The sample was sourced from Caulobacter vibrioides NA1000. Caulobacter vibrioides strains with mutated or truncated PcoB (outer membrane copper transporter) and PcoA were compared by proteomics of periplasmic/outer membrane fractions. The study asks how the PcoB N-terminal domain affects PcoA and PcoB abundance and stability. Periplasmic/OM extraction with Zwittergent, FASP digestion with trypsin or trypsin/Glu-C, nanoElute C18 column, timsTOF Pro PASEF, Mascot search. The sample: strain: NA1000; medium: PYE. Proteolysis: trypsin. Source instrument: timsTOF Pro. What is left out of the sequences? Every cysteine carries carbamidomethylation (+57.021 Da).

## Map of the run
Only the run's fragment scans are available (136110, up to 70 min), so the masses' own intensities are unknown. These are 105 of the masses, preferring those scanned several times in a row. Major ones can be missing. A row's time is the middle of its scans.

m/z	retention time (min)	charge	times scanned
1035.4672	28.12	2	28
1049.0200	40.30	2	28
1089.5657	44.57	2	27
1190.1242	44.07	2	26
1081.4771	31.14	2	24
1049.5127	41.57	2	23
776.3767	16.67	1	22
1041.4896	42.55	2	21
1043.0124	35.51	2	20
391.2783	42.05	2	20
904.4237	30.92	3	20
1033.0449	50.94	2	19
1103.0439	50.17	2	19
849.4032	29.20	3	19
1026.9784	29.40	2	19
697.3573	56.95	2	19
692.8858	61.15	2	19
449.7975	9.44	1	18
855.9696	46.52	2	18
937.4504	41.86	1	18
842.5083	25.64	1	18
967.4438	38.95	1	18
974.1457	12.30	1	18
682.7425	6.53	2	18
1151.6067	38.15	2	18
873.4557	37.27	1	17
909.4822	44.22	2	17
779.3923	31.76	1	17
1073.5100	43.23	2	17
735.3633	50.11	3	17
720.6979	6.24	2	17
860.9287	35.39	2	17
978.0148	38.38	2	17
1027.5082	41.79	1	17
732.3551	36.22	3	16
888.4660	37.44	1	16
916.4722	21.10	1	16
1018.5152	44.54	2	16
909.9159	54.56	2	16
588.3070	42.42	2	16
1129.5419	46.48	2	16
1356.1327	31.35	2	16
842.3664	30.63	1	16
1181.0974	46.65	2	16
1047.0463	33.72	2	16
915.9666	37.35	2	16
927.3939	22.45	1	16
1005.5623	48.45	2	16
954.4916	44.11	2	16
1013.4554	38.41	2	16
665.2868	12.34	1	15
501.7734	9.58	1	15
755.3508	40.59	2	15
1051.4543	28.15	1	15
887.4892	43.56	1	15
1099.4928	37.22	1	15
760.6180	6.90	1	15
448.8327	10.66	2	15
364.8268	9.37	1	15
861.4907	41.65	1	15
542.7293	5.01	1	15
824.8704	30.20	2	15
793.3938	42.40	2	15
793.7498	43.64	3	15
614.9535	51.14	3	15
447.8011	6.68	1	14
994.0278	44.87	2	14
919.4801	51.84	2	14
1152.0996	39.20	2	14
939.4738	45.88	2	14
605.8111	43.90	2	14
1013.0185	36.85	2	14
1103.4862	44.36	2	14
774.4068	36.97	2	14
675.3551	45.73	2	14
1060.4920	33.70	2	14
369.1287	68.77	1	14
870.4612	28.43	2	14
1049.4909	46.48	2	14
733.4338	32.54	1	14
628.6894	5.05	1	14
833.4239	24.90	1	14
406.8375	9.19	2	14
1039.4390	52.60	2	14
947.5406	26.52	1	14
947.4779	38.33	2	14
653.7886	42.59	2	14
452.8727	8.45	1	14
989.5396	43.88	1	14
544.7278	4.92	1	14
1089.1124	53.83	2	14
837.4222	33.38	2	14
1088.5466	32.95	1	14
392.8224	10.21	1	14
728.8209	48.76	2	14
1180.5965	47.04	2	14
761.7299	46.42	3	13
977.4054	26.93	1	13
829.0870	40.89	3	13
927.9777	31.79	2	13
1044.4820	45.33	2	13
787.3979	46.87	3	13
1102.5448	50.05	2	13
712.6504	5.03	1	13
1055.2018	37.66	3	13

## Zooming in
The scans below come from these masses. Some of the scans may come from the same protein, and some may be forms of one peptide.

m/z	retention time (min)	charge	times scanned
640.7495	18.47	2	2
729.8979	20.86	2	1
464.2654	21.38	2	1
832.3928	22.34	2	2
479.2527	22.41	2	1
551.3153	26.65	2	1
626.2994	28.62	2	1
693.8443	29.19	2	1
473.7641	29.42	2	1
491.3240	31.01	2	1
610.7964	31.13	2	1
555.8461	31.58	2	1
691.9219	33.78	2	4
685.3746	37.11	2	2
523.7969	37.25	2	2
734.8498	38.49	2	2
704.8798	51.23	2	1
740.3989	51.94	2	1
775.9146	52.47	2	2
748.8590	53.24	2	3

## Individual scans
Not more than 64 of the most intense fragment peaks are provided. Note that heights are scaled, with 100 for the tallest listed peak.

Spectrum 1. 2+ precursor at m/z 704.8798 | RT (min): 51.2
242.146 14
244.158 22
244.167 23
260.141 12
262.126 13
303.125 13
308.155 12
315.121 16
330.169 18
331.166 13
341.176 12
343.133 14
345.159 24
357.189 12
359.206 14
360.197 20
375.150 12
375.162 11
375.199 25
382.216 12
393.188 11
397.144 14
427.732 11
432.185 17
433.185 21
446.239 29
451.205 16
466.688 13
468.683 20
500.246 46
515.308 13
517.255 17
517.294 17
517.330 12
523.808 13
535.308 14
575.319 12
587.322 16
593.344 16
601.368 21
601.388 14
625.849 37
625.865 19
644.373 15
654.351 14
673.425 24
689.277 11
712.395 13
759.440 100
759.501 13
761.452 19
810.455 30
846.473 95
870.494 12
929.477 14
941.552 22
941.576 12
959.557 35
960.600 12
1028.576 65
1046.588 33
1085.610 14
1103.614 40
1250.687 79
Ranking:
- SAFGSLSSALLMPK (prob. 99%)
From: Pole-organizing protein popZ (popZ, A0A0H3C7Y4)
Annotation:
y7 759.440
y8 846.473
y12 1250.687
y10-H2O 1028.576
y11 1103.614
y12^2+ 625.849
y9 959.557
y10 1046.588
y3 375.199
b4-H2O 345.159
y2 244.167
y9-H2O 941.552
y5 601.368
b5-H2O 432.185
y11-H2O 1085.610
y10^2+ 523.808

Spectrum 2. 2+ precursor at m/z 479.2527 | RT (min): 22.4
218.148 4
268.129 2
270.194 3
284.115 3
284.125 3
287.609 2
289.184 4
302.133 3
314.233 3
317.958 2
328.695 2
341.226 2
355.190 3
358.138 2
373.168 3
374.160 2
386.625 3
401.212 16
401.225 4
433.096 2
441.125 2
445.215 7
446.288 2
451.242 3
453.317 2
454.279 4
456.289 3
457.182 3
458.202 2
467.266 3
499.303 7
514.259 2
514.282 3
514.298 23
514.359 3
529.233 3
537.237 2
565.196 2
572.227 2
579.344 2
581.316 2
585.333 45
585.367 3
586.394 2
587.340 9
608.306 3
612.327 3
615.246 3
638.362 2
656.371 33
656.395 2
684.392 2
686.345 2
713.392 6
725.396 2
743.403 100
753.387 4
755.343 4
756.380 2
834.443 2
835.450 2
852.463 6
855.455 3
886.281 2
Ranking:
- DVSAAIRPE (prob. 99%)
From: DUF4139 domain-containing protein (CCNA_01090, A0A0H3C8L8)
Annotation:
y7 743.403
y5 585.333
y6 656.371
y4 514.298
y3 401.212
b7 713.392
internal IR 270.194
b3 302.133
b4 373.168
b3-H2O 284.125
internal AIR 341.226
y6-H2O 638.362
y7-H2O 725.396

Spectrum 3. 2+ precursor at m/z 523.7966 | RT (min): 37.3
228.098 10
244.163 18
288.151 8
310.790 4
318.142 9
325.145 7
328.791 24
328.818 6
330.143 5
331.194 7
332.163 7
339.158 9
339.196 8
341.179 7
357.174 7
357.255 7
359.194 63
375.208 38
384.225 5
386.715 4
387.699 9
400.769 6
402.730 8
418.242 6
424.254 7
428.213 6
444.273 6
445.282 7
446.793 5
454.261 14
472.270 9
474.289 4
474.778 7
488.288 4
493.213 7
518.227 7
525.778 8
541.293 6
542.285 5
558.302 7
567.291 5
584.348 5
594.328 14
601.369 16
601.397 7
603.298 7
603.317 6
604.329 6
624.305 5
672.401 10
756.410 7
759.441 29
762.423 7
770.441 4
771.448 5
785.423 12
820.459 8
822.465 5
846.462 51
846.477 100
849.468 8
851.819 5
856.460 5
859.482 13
Relative to scan 1, this peptide measures about 362.17 Da lighter. Recurring here: scan 1's y2, y3, y5, y7 and y8.
Ranking:
- SLSSALLMPK (prob. 99%)
From: Pole-organizing protein popZ (popZ, A0A0H3C7Y4)
Annotation:
y8 846.477
internal LSSA 359.194
y3 375.208
y7 759.441
y2 244.163
y5 601.369
b8-H2O 785.423
b7 672.401
b3 288.151
b4-H2O 357.174
b5-H2O 428.213
b6-H2O 541.293
y5-NH3 584.348
y4 488.288

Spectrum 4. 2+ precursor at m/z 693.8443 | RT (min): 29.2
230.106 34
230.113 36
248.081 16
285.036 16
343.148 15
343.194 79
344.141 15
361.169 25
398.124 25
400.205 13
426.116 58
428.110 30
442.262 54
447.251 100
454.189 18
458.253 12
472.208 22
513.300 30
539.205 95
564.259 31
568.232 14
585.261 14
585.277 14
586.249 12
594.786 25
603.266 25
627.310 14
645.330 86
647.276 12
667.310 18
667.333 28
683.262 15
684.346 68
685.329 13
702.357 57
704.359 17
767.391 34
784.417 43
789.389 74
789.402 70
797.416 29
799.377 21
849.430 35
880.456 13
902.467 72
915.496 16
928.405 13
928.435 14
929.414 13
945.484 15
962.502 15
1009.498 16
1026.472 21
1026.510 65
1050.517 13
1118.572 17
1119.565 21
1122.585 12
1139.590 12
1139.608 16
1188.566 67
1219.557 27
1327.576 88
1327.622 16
Ranking:
- TQLVAGDVNQLND (prob. 99%)
From: DUF4139 domain-containing protein (CCNA_01090, A0A0H3C8L8)
Annotation:
b3 343.194
b10 1026.510
b4 442.262
b8 784.417
b2 230.113
b8-NH3 767.391
b5 513.300
b7-H2O 667.333
y5 603.266
y3 361.169
y4-NH3 472.208
y10-H2O 1026.472
b11 1139.608
b10-NH3 1009.498
y3-NH3 344.141
y5-H2O 585.261
prec-NH3^2+ 685.329
b9-H2O 880.456
y9-NH3 M+1 929.414
y9-NH3 928.405
b11-NH3 1122.585
y5-NH3 586.249

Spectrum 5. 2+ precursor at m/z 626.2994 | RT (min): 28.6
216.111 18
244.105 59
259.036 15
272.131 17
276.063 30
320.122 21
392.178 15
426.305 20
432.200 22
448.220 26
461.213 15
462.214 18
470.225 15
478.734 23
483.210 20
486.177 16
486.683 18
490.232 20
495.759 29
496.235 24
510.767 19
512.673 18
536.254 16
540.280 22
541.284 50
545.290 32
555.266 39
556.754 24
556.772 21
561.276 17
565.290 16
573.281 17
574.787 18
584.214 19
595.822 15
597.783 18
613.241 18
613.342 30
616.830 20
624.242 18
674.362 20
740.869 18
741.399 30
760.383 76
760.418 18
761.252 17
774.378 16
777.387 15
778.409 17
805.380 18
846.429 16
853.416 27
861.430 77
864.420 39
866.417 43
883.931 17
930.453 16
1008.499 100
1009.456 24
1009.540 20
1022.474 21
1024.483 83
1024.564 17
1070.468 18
Ranking:
- GWFTSQAEPTK (prob. 99%)
From: DUF4139 domain-containing protein (CCNA_01090, A0A0H3C8L8)
Annotation:
y9 1008.499
y8 861.430
y7 760.383
b2 244.105
y5 545.290
y9-NH3^2+ 496.235
a2 216.111
y10^2+ 597.783

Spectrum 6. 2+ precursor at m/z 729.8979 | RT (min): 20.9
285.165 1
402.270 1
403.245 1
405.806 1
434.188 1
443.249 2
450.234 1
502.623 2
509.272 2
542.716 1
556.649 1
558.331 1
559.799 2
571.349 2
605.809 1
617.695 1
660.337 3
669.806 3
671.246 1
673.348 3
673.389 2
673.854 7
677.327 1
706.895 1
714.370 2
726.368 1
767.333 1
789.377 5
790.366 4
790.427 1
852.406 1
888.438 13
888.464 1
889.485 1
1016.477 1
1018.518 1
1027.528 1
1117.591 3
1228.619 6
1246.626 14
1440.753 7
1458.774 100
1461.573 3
Ranking:
- IVETKVEEEVQR (prob. 90%)
From: Pole-organizing protein popZ (popZ, A0A0H3C7Y4)
Annotation:
prec 1458.774
y10 1246.626
y7 888.438
y10-H2O 1228.619
y6 789.377
y11^2+ 673.348
y5 660.337
y9 1117.591
b4 443.249
b5 571.349
y2-H2O 285.165

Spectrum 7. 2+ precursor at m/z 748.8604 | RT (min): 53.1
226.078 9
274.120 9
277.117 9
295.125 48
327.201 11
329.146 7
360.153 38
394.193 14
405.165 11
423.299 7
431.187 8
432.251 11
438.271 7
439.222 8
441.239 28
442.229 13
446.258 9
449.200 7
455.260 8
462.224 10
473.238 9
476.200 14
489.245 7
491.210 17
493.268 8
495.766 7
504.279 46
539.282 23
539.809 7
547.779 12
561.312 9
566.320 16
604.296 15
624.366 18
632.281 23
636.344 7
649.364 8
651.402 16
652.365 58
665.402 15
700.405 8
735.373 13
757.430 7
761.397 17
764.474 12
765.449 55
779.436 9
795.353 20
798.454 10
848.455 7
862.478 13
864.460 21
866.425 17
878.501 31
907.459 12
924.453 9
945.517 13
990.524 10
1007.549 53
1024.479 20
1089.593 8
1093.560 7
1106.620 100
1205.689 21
Ranking:
- MIDICDFAVGLSR (prob. 60%)
From: aldehyde dehydrogenase (NAD(+)) (CCNA_01274, A0A0H3C7Q9), if the peptide is right
Annotation:
b3 360.153
y8 864.460
y9 1024.479
y4 432.251
b4 473.238

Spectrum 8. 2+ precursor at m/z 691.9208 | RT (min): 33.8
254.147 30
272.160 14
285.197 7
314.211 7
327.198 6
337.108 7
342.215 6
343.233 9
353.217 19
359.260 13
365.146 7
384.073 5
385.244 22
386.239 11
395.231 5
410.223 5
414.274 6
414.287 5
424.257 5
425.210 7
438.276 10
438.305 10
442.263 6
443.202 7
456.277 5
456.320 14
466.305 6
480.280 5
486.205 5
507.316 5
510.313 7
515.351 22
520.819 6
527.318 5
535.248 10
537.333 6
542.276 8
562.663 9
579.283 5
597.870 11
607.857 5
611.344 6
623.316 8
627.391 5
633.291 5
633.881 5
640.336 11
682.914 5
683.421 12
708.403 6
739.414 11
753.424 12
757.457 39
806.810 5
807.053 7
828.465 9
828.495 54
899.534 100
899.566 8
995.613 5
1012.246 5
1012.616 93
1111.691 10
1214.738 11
Ranking:
- VATVLAANQGVVLK (prob. 99%)
From: DUF4139 domain-containing protein (CCNA_01090, A0A0H3C8L8)
Annotation:
y9 899.534
y10 1012.616
y8 828.495
y7 757.457
b3-H2O 254.147
internal ATVL 385.244
y5 515.351
b4-H2O 353.217
b3 272.160
y3 359.260
y12-H2O^2+ 597.870
y11 1111.691
b5-H2O 466.305
b6-H2O 537.333
prec-H2O^2+ 682.914
y13-NH3^2+ 633.881

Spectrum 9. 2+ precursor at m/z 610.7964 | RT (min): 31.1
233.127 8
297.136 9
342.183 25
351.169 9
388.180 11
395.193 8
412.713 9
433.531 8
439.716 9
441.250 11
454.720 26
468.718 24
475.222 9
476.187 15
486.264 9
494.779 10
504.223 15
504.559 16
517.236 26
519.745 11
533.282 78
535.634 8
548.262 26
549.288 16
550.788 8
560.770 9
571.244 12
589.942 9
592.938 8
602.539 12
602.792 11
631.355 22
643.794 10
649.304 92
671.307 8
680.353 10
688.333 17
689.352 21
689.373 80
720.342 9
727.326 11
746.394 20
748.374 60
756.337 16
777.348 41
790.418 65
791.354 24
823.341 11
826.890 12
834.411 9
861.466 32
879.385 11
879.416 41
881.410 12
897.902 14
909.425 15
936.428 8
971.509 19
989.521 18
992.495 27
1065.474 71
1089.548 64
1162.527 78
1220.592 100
Ranking:
- MPIMVTGGVCR (prob. 99%)
From: NADH-dependent flavin oxidoreductase (CCNA_03179, A0A0H3CAY7)
Annotation:
prec 1220.592
y6 649.304
y10 1089.548
y7 748.374
y8 879.416
y9 992.495
y5 548.262
b3 342.183
internal PIMV 441.250

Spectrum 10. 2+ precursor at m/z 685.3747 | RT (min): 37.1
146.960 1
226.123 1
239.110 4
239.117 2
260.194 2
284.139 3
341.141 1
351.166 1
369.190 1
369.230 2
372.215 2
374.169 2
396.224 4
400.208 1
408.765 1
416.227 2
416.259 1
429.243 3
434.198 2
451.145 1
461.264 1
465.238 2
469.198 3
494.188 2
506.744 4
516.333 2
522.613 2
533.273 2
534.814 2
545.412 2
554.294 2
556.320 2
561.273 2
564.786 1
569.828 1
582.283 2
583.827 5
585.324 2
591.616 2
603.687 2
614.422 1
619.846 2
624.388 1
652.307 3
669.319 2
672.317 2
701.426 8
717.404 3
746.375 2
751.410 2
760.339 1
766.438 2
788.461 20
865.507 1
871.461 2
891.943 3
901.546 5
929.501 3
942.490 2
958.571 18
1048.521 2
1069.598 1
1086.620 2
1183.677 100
Ranking:
- DAPQGLSSVVLGAR (prob. 99%)
From: aldehyde dehydrogenase (NAD(+)) (CCNA_01274, A0A0H3C7Q9)
Annotation:
y12 1183.677
y8 788.461
y10 958.571
y7 701.426
y12-NH3^2+ 583.827
y9 901.546
internal PQGL 396.224
b5 469.198
y11-H2O^2+ 534.814
y11 1086.620
b6 582.283
a6 554.294
b7 669.319
y4 416.259
y11-NH3 1069.598

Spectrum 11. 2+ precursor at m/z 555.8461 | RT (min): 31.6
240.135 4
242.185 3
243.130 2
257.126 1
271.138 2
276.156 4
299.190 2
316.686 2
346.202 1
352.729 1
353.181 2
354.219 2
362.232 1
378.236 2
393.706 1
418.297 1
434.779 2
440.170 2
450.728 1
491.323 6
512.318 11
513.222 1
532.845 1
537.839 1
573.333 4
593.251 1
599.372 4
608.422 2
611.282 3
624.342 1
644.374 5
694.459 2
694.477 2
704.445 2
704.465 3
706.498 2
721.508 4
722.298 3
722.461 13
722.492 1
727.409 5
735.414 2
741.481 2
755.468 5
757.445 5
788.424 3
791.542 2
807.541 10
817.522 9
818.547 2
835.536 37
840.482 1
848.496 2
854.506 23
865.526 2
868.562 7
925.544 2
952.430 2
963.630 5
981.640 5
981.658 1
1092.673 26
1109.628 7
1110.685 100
Ranking:
- ELLRPLLKE (prob. 99%)
From: Pole-organizing protein popZ (popZ, A0A0H3C7Y4)
Annotation:
prec 1110.685
b7 835.536
b6 722.461
b4 512.318
a7 807.541
b7-H2O 817.522
y7 868.562
y8^2+ 491.323
y8 981.640
y6 755.468
b8 963.630
y2 276.156
y5 599.372
b2 243.130
a6 694.459
b6-H2O 704.445
y6^2+ 378.236
y7^2+ 434.779
b6-H2O^2+ 352.729

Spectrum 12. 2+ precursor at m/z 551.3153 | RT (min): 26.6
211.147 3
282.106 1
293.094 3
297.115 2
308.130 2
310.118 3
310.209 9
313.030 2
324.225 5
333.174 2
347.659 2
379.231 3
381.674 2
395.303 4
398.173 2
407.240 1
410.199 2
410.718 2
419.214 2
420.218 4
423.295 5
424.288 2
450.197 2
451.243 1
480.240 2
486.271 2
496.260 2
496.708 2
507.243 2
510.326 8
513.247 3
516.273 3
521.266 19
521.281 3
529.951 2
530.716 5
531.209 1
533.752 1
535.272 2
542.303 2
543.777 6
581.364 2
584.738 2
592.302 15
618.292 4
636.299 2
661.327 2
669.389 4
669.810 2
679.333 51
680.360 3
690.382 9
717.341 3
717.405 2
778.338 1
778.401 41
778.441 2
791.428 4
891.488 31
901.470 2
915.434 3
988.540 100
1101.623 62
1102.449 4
Ranking:
- IPLVSATGSTR (prob. 99%)
From: aldehyde dehydrogenase (NAD(+)) (CCNA_01274, A0A0H3C7Q9)
Annotation:
y10 988.540
prec 1101.623
y7 679.333
y8 778.401
y9 891.488
y5 521.266
y6 592.302
internal PLV 310.209
b5 510.326
b4 423.295
b3 324.225
a4 395.303
y4 420.218
b6 581.364
y7-H2O 661.327

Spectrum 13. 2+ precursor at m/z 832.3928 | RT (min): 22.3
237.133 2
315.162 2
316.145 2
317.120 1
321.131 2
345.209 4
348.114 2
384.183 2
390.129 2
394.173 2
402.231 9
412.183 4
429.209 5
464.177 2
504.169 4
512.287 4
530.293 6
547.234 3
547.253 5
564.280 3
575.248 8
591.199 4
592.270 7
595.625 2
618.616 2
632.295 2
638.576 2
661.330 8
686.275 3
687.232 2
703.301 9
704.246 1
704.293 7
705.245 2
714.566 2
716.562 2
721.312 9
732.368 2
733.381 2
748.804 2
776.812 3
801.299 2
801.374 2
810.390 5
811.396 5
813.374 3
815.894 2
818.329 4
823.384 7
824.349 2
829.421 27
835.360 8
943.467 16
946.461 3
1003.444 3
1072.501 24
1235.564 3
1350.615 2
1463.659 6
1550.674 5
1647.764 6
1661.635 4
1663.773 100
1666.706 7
Ranking:
- LSGGNYENPAMQGPTK (prob. 99%)
From: NADH-dependent flavin oxidoreductase (CCNA_03179, A0A0H3CAY7)
Annotation:
prec 1663.773
y8 829.421
y10 1072.501
y9 943.467
b7-H2O 703.301
b7 721.312
y4 402.231
b8 835.360
b6-NH3 575.248
y6 661.330
prec-H2O^2+ 823.384
b7-NH3 704.293
b6 592.270
y14 1463.659
y5 530.293
b5 429.209
y15 1550.674
b8-NH3 818.329
y3 345.209
b5-NH3 412.183
y5-H2O 512.287
y11 1235.564
b10 1003.444
b4 315.162
internal GNYE 464.177
y7 732.368
internal QGPT 384.183

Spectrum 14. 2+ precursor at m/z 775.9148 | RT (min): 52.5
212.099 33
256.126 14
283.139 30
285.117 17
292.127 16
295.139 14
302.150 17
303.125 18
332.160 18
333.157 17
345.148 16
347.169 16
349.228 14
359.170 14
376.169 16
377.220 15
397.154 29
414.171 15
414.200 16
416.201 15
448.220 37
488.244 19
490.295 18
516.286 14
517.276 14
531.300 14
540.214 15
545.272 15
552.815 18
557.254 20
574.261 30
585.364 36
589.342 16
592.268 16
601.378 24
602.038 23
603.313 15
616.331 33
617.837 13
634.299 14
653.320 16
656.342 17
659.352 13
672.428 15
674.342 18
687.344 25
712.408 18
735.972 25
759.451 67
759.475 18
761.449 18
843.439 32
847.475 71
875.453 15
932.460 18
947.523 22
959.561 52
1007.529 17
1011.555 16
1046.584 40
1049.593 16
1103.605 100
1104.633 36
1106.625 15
Relative to scan 1, this peptide measures about 142.07 Da heavier. The peaks in common include that scan's y5, y7, y9, y10 and y11.
Ranking:
- AASAFGSLSSALLMPK (prob. 75%)
From: Pole-organizing protein popZ (popZ, A0A0H3C7Y4), if the peptide is right
Annotation:
y11 1103.605
y7 759.451
y9 959.561
y10 1046.584
b5 448.220
b3-H2O 212.099
b7-H2O 574.261
b4-H2O 283.139
b8-H2O 687.344
y5 601.378
b11-H2O 932.460
internal FGS 292.127
b7 592.268

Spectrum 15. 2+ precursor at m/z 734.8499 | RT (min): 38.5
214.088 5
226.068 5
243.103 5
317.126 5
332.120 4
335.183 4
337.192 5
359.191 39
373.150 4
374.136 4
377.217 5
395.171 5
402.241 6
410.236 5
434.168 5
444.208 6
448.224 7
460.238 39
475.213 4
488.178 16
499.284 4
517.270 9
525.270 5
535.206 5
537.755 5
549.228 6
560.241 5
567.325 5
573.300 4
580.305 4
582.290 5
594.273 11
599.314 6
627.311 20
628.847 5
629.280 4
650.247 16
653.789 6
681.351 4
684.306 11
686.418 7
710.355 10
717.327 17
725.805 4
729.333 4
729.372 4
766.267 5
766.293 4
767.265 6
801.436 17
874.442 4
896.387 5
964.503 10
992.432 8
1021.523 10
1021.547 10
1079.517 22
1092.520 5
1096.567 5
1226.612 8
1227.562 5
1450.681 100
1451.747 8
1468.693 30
Ranking:
- QNFDYDLLTPDK (prob. 99%)
From: DUF4139 domain-containing protein (CCNA_01090, A0A0H3C8L8)
Annotation:
y3 359.191
y4 460.238
prec 1468.693
y9 1079.517
y7 801.436
b5-H2O 650.247
b4-NH3 488.178
y8 964.503
b8-NH3 992.432
y10 1226.612
y6 686.418
b9-H2O 1092.520
b6-NH3 766.267
b7 896.387
b3-NH3 373.150

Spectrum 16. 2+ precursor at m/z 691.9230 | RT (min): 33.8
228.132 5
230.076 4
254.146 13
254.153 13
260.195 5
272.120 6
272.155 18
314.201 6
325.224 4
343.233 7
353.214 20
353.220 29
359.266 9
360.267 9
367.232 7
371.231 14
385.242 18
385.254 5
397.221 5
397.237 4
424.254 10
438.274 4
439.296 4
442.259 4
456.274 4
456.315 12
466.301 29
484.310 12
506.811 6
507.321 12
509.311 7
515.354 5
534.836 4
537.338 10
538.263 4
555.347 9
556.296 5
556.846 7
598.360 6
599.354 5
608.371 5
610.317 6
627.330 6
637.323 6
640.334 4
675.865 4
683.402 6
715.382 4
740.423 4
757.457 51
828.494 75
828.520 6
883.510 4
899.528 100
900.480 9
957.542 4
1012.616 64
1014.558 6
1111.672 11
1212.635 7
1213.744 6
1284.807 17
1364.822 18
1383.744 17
Same precursor as scan 8 and at about the same time. Shared peaks include that scan's b3, y3, y5, y7, y8, y9, y10 and y11.
Ranking:
- VATVLAANQGVVLK (prob. 99%)
From: DUF4139 domain-containing protein (CCNA_01090, A0A0H3C8L8)
Annotation:
y9 899.528
y8 828.494
y10 1012.616
y7 757.457
b5-H2O 466.301
b4-H2O 353.220
b3 272.155
internal ATVL 385.242
b4 371.231
b3-H2O 254.153
a5 456.315
b5 484.310
y11 1111.672
b6-H2O 537.338
b6 555.347
y3 359.266
a4 343.233
y10^2+ 506.811
y12-NH3^2+ 598.360
prec-NH3^2+ 683.402
y5 515.354
b7-H2O 608.371
y2 260.195
b8 740.423

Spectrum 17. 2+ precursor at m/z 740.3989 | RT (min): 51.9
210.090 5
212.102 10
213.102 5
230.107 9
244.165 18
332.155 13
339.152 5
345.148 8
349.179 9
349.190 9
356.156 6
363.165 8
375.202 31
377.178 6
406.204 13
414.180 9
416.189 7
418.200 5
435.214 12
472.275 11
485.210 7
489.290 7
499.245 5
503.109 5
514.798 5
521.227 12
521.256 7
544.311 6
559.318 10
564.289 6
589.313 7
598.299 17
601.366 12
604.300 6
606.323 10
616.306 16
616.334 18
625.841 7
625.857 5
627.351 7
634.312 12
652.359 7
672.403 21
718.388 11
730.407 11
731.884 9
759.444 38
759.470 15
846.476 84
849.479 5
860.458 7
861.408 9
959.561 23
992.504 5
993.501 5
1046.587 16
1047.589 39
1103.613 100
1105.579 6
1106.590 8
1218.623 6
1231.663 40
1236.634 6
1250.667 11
Relative to scan 1, the neutral mass is about 71.04 Da heavier. The peaks in common include scan 1's y5, y7, y8, y9, y10, y11, y12 and y12^2+.
Ranking:
- ASAFGSLSSALLMPK (prob. 99%)
From: Pole-organizing protein popZ (popZ, A0A0H3C7Y4)
Annotation:
y11 1103.613
y8 846.476
y7 759.444
y3 375.202
y9 959.561
y6 672.403
y2 244.165
y10 1046.587
b7-H2O 616.306
b7 634.312
b6 521.227
y5 601.366
y12 1250.667
b3-H2O 212.102
a7 606.323
prec-NH3^2+ 731.884
b10-H2O 861.408
b12 M+1 1106.590
internal SAFG 363.165
b5-H2O 416.189
y12^2+ 625.841
y13-H2O^2+ 652.359
b13-H2O 1218.623
b12 1105.579
b4 377.178
b13 1236.634
b11 M+1 993.501
y10-H2O^2+ 514.798
b11 992.504

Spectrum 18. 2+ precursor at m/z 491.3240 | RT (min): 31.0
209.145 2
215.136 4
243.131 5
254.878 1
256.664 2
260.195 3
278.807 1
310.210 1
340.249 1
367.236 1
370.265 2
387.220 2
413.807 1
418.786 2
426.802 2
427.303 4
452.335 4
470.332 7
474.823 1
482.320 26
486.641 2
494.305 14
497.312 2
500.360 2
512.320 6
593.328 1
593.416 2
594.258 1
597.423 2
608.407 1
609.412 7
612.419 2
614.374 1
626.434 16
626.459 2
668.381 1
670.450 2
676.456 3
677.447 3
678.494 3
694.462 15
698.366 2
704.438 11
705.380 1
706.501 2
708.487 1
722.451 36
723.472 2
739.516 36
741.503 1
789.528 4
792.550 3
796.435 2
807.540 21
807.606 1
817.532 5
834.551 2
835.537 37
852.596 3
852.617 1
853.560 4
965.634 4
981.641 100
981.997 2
Relative to scan 11, the neutral mass is about 129.04 Da lighter. Recurring here: that scan's b2, b4, b6 and b7. Shifted by that mass, divided by the ion's charge: scan 11's y5 to 470.332 (y4 here), y6 to 626.434 (y5 here), y7 to 739.516 (y6 here), y7^2+ to 370.265 (y6^2+ here), y8 to 852.596 (y7 here).
Ranking:
- ELLRPLLK (prob. 99%)
From: Pole-organizing protein popZ (popZ, A0A0H3C7Y4)
Annotation:
prec 981.641
b7 835.537
y6 739.516
b6 722.451
prec-H2O^2+ 482.320
a7 807.540
y5 626.434
a6 694.462
b4-H2O 494.305
b6-H2O 704.438
y5-NH3 609.412
y4 470.332
b4 512.320
b2 243.131
b7-H2O 817.532
a2 215.136
y2 260.195
y7 852.596
y6^2+ 370.265
y7^2+ 426.802
b4^2+ 256.664

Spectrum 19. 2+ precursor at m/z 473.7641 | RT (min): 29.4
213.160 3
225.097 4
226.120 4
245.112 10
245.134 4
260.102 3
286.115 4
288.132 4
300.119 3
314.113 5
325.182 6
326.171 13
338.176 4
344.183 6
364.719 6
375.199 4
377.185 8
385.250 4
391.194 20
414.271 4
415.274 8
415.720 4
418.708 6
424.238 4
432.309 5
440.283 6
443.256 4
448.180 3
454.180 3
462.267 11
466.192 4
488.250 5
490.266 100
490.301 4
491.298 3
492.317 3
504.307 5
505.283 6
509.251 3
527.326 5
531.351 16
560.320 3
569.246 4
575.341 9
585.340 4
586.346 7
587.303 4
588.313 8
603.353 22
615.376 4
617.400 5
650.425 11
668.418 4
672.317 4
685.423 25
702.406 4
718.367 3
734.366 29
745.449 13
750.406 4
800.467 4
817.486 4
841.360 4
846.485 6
Ranking:
- VIFDKVPE (prob. 95%)
From: DUF4139 domain-containing protein (CCNA_01090, A0A0H3C8L8)
Annotation:
y6 734.366
b5 603.353
y3-H2O 326.171
y2 245.112
y3 344.183
b6 702.406
y7-NH3^2+ 415.720
y7^2+ 424.238
y5 587.303
b5-H2O 585.340
b2 213.160

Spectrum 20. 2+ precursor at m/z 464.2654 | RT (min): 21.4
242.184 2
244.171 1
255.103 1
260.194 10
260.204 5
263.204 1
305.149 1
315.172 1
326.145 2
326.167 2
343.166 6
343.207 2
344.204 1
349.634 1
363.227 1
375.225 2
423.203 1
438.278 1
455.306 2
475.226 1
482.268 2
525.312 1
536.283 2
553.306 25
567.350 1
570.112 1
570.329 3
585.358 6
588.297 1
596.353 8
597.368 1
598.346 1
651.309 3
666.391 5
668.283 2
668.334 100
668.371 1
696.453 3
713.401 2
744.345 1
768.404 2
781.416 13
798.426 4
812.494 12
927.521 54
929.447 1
Ranking:
- DARPLDLK (prob. 99%)
From: DUF4139 domain-containing protein (CCNA_01090, A0A0H3C8L8)
Annotation:
b6 668.334
prec 927.521
b5 553.306
b7 781.416
y7 812.494
y2 260.194
y5 585.358
b6-NH3 651.309
internal PLD 326.167
internal RPLD 482.268
y2-H2O 242.184
b3-NH3 326.145
b5-NH3 536.283
y3 375.225
internal ARPL 438.278
a5 525.312
y5-H2O 567.350
a3 315.172

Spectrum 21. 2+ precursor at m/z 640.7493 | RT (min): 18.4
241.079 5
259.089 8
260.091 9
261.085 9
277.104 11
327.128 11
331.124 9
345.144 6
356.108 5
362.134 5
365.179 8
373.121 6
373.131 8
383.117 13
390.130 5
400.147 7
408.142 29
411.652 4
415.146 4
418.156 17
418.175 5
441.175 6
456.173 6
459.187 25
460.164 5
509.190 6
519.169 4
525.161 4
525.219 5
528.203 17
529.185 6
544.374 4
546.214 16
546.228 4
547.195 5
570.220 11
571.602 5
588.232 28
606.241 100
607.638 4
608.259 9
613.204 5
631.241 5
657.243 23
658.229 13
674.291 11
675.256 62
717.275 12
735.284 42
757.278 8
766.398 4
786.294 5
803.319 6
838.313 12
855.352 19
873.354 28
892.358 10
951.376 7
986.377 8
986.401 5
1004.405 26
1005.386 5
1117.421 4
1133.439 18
Ranking:
- SDQSQEPTMEE (prob. 99%)
From: Pole-organizing protein popZ (popZ, A0A0H3C7Y4)
Annotation:
y5 606.241
b6 675.256
y6 735.284
y3 408.142
b8 873.354
y5-H2O 588.232
b9 1004.405
internal EPTM 459.187
b6-H2O 657.243
b8-H2O 855.352
b10 1133.439
b5-H2O 528.203
b4 418.156
b5 546.214
b6-NH3 658.229
y6-H2O 717.275
y2 277.104
b3 331.124
b9-H2O 986.377
y2-H2O 259.089
b4-H2O 400.147
y4 509.190
b5-NH3 529.185
y3-H2O 390.130
internal TME 362.134

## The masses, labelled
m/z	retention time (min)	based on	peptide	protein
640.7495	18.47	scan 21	SDQSQEPTMEE	popZ
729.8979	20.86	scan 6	IVETKVEEEVQR	popZ
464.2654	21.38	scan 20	DARPLDLK	DUF4139 domain-containing protein (A0A0H3C8L8)
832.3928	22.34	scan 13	LSGGNYENPAMQGPTK	NADH-dependent flavin oxidoreductase (A0A0H3CAY7)
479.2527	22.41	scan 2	DVSAAIRPE	DUF4139 domain-containing protein (A0A0H3C8L8)
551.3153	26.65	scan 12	IPLVSATGSTR	aldehyde dehydrogenase (NAD(+)) (A0A0H3C7Q9)
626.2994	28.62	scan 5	GWFTSQAEPTK	DUF4139 domain-containing protein (A0A0H3C8L8)
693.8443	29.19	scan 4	TQLVAGDVNQLND	DUF4139 domain-containing protein (A0A0H3C8L8)
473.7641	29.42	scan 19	VIFDKVPE	DUF4139 domain-containing protein (A0A0H3C8L8)
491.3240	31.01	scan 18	ELLRPLLK	popZ
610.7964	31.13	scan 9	MPIMVTGGVCR	NADH-dependent flavin oxidoreductase (A0A0H3CAY7)
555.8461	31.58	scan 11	ELLRPLLKE	popZ
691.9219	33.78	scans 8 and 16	VATVLAANQGVVLK	DUF4139 domain-containing protein (A0A0H3C8L8)
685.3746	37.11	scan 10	DAPQGLSSVVLGAR	aldehyde dehydrogenase (NAD(+)) (A0A0H3C7Q9)
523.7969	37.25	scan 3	SLSSALLMPK	popZ
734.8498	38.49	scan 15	QNFDYDLLTPDK	DUF4139 domain-containing protein (A0A0H3C8L8)
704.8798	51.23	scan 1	SAFGSLSSALLMPK	popZ
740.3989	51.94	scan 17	ASAFGSLSSALLMPK	popZ
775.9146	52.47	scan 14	AASAFGSLSSALLMPK (uncertain)	popZ, if the peptide is right
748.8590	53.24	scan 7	MIDICDFAVGLSR (uncertain)	aldehyde dehydrogenase (NAD(+)) (A0A0H3C7Q9), if the peptide is right

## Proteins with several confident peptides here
- Scans 1, 3, 6, 11, 17, 18 and 21: 7 peptides of Pole-organizing protein popZ (popZ, A0A0H3C7Y4). These scans cover residues 2-12, 117-131, 142-150 and 159-170 of its 177 residues. Scan 14 may belong here too.
- Scans 2, 4, 5, 8, 15, 16, 19 and 20: 7 peptides of DUF4139 domain-containing protein (CCNA_01090, A0A0H3C8L8). These scans cover residues 40-47, 57-65, 79-90, 116-129, 146-153, 222-234 and 299-309 of its 456 residues.
- Scans 9 and 13: 2 peptides of NADH-dependent flavin oxidoreductase (CCNA_03179, A0A0H3CAY7). These scans cover residues 261-276 and 305-315 of its 425 residues.
- Scans 10 and 12: 2 peptides of aldehyde dehydrogenase (NAD(+)) (CCNA_01274, A0A0H3C7Q9). These scans cover residues 207-220 and 232-242 of its 507 residues. Scan 7 may belong here too.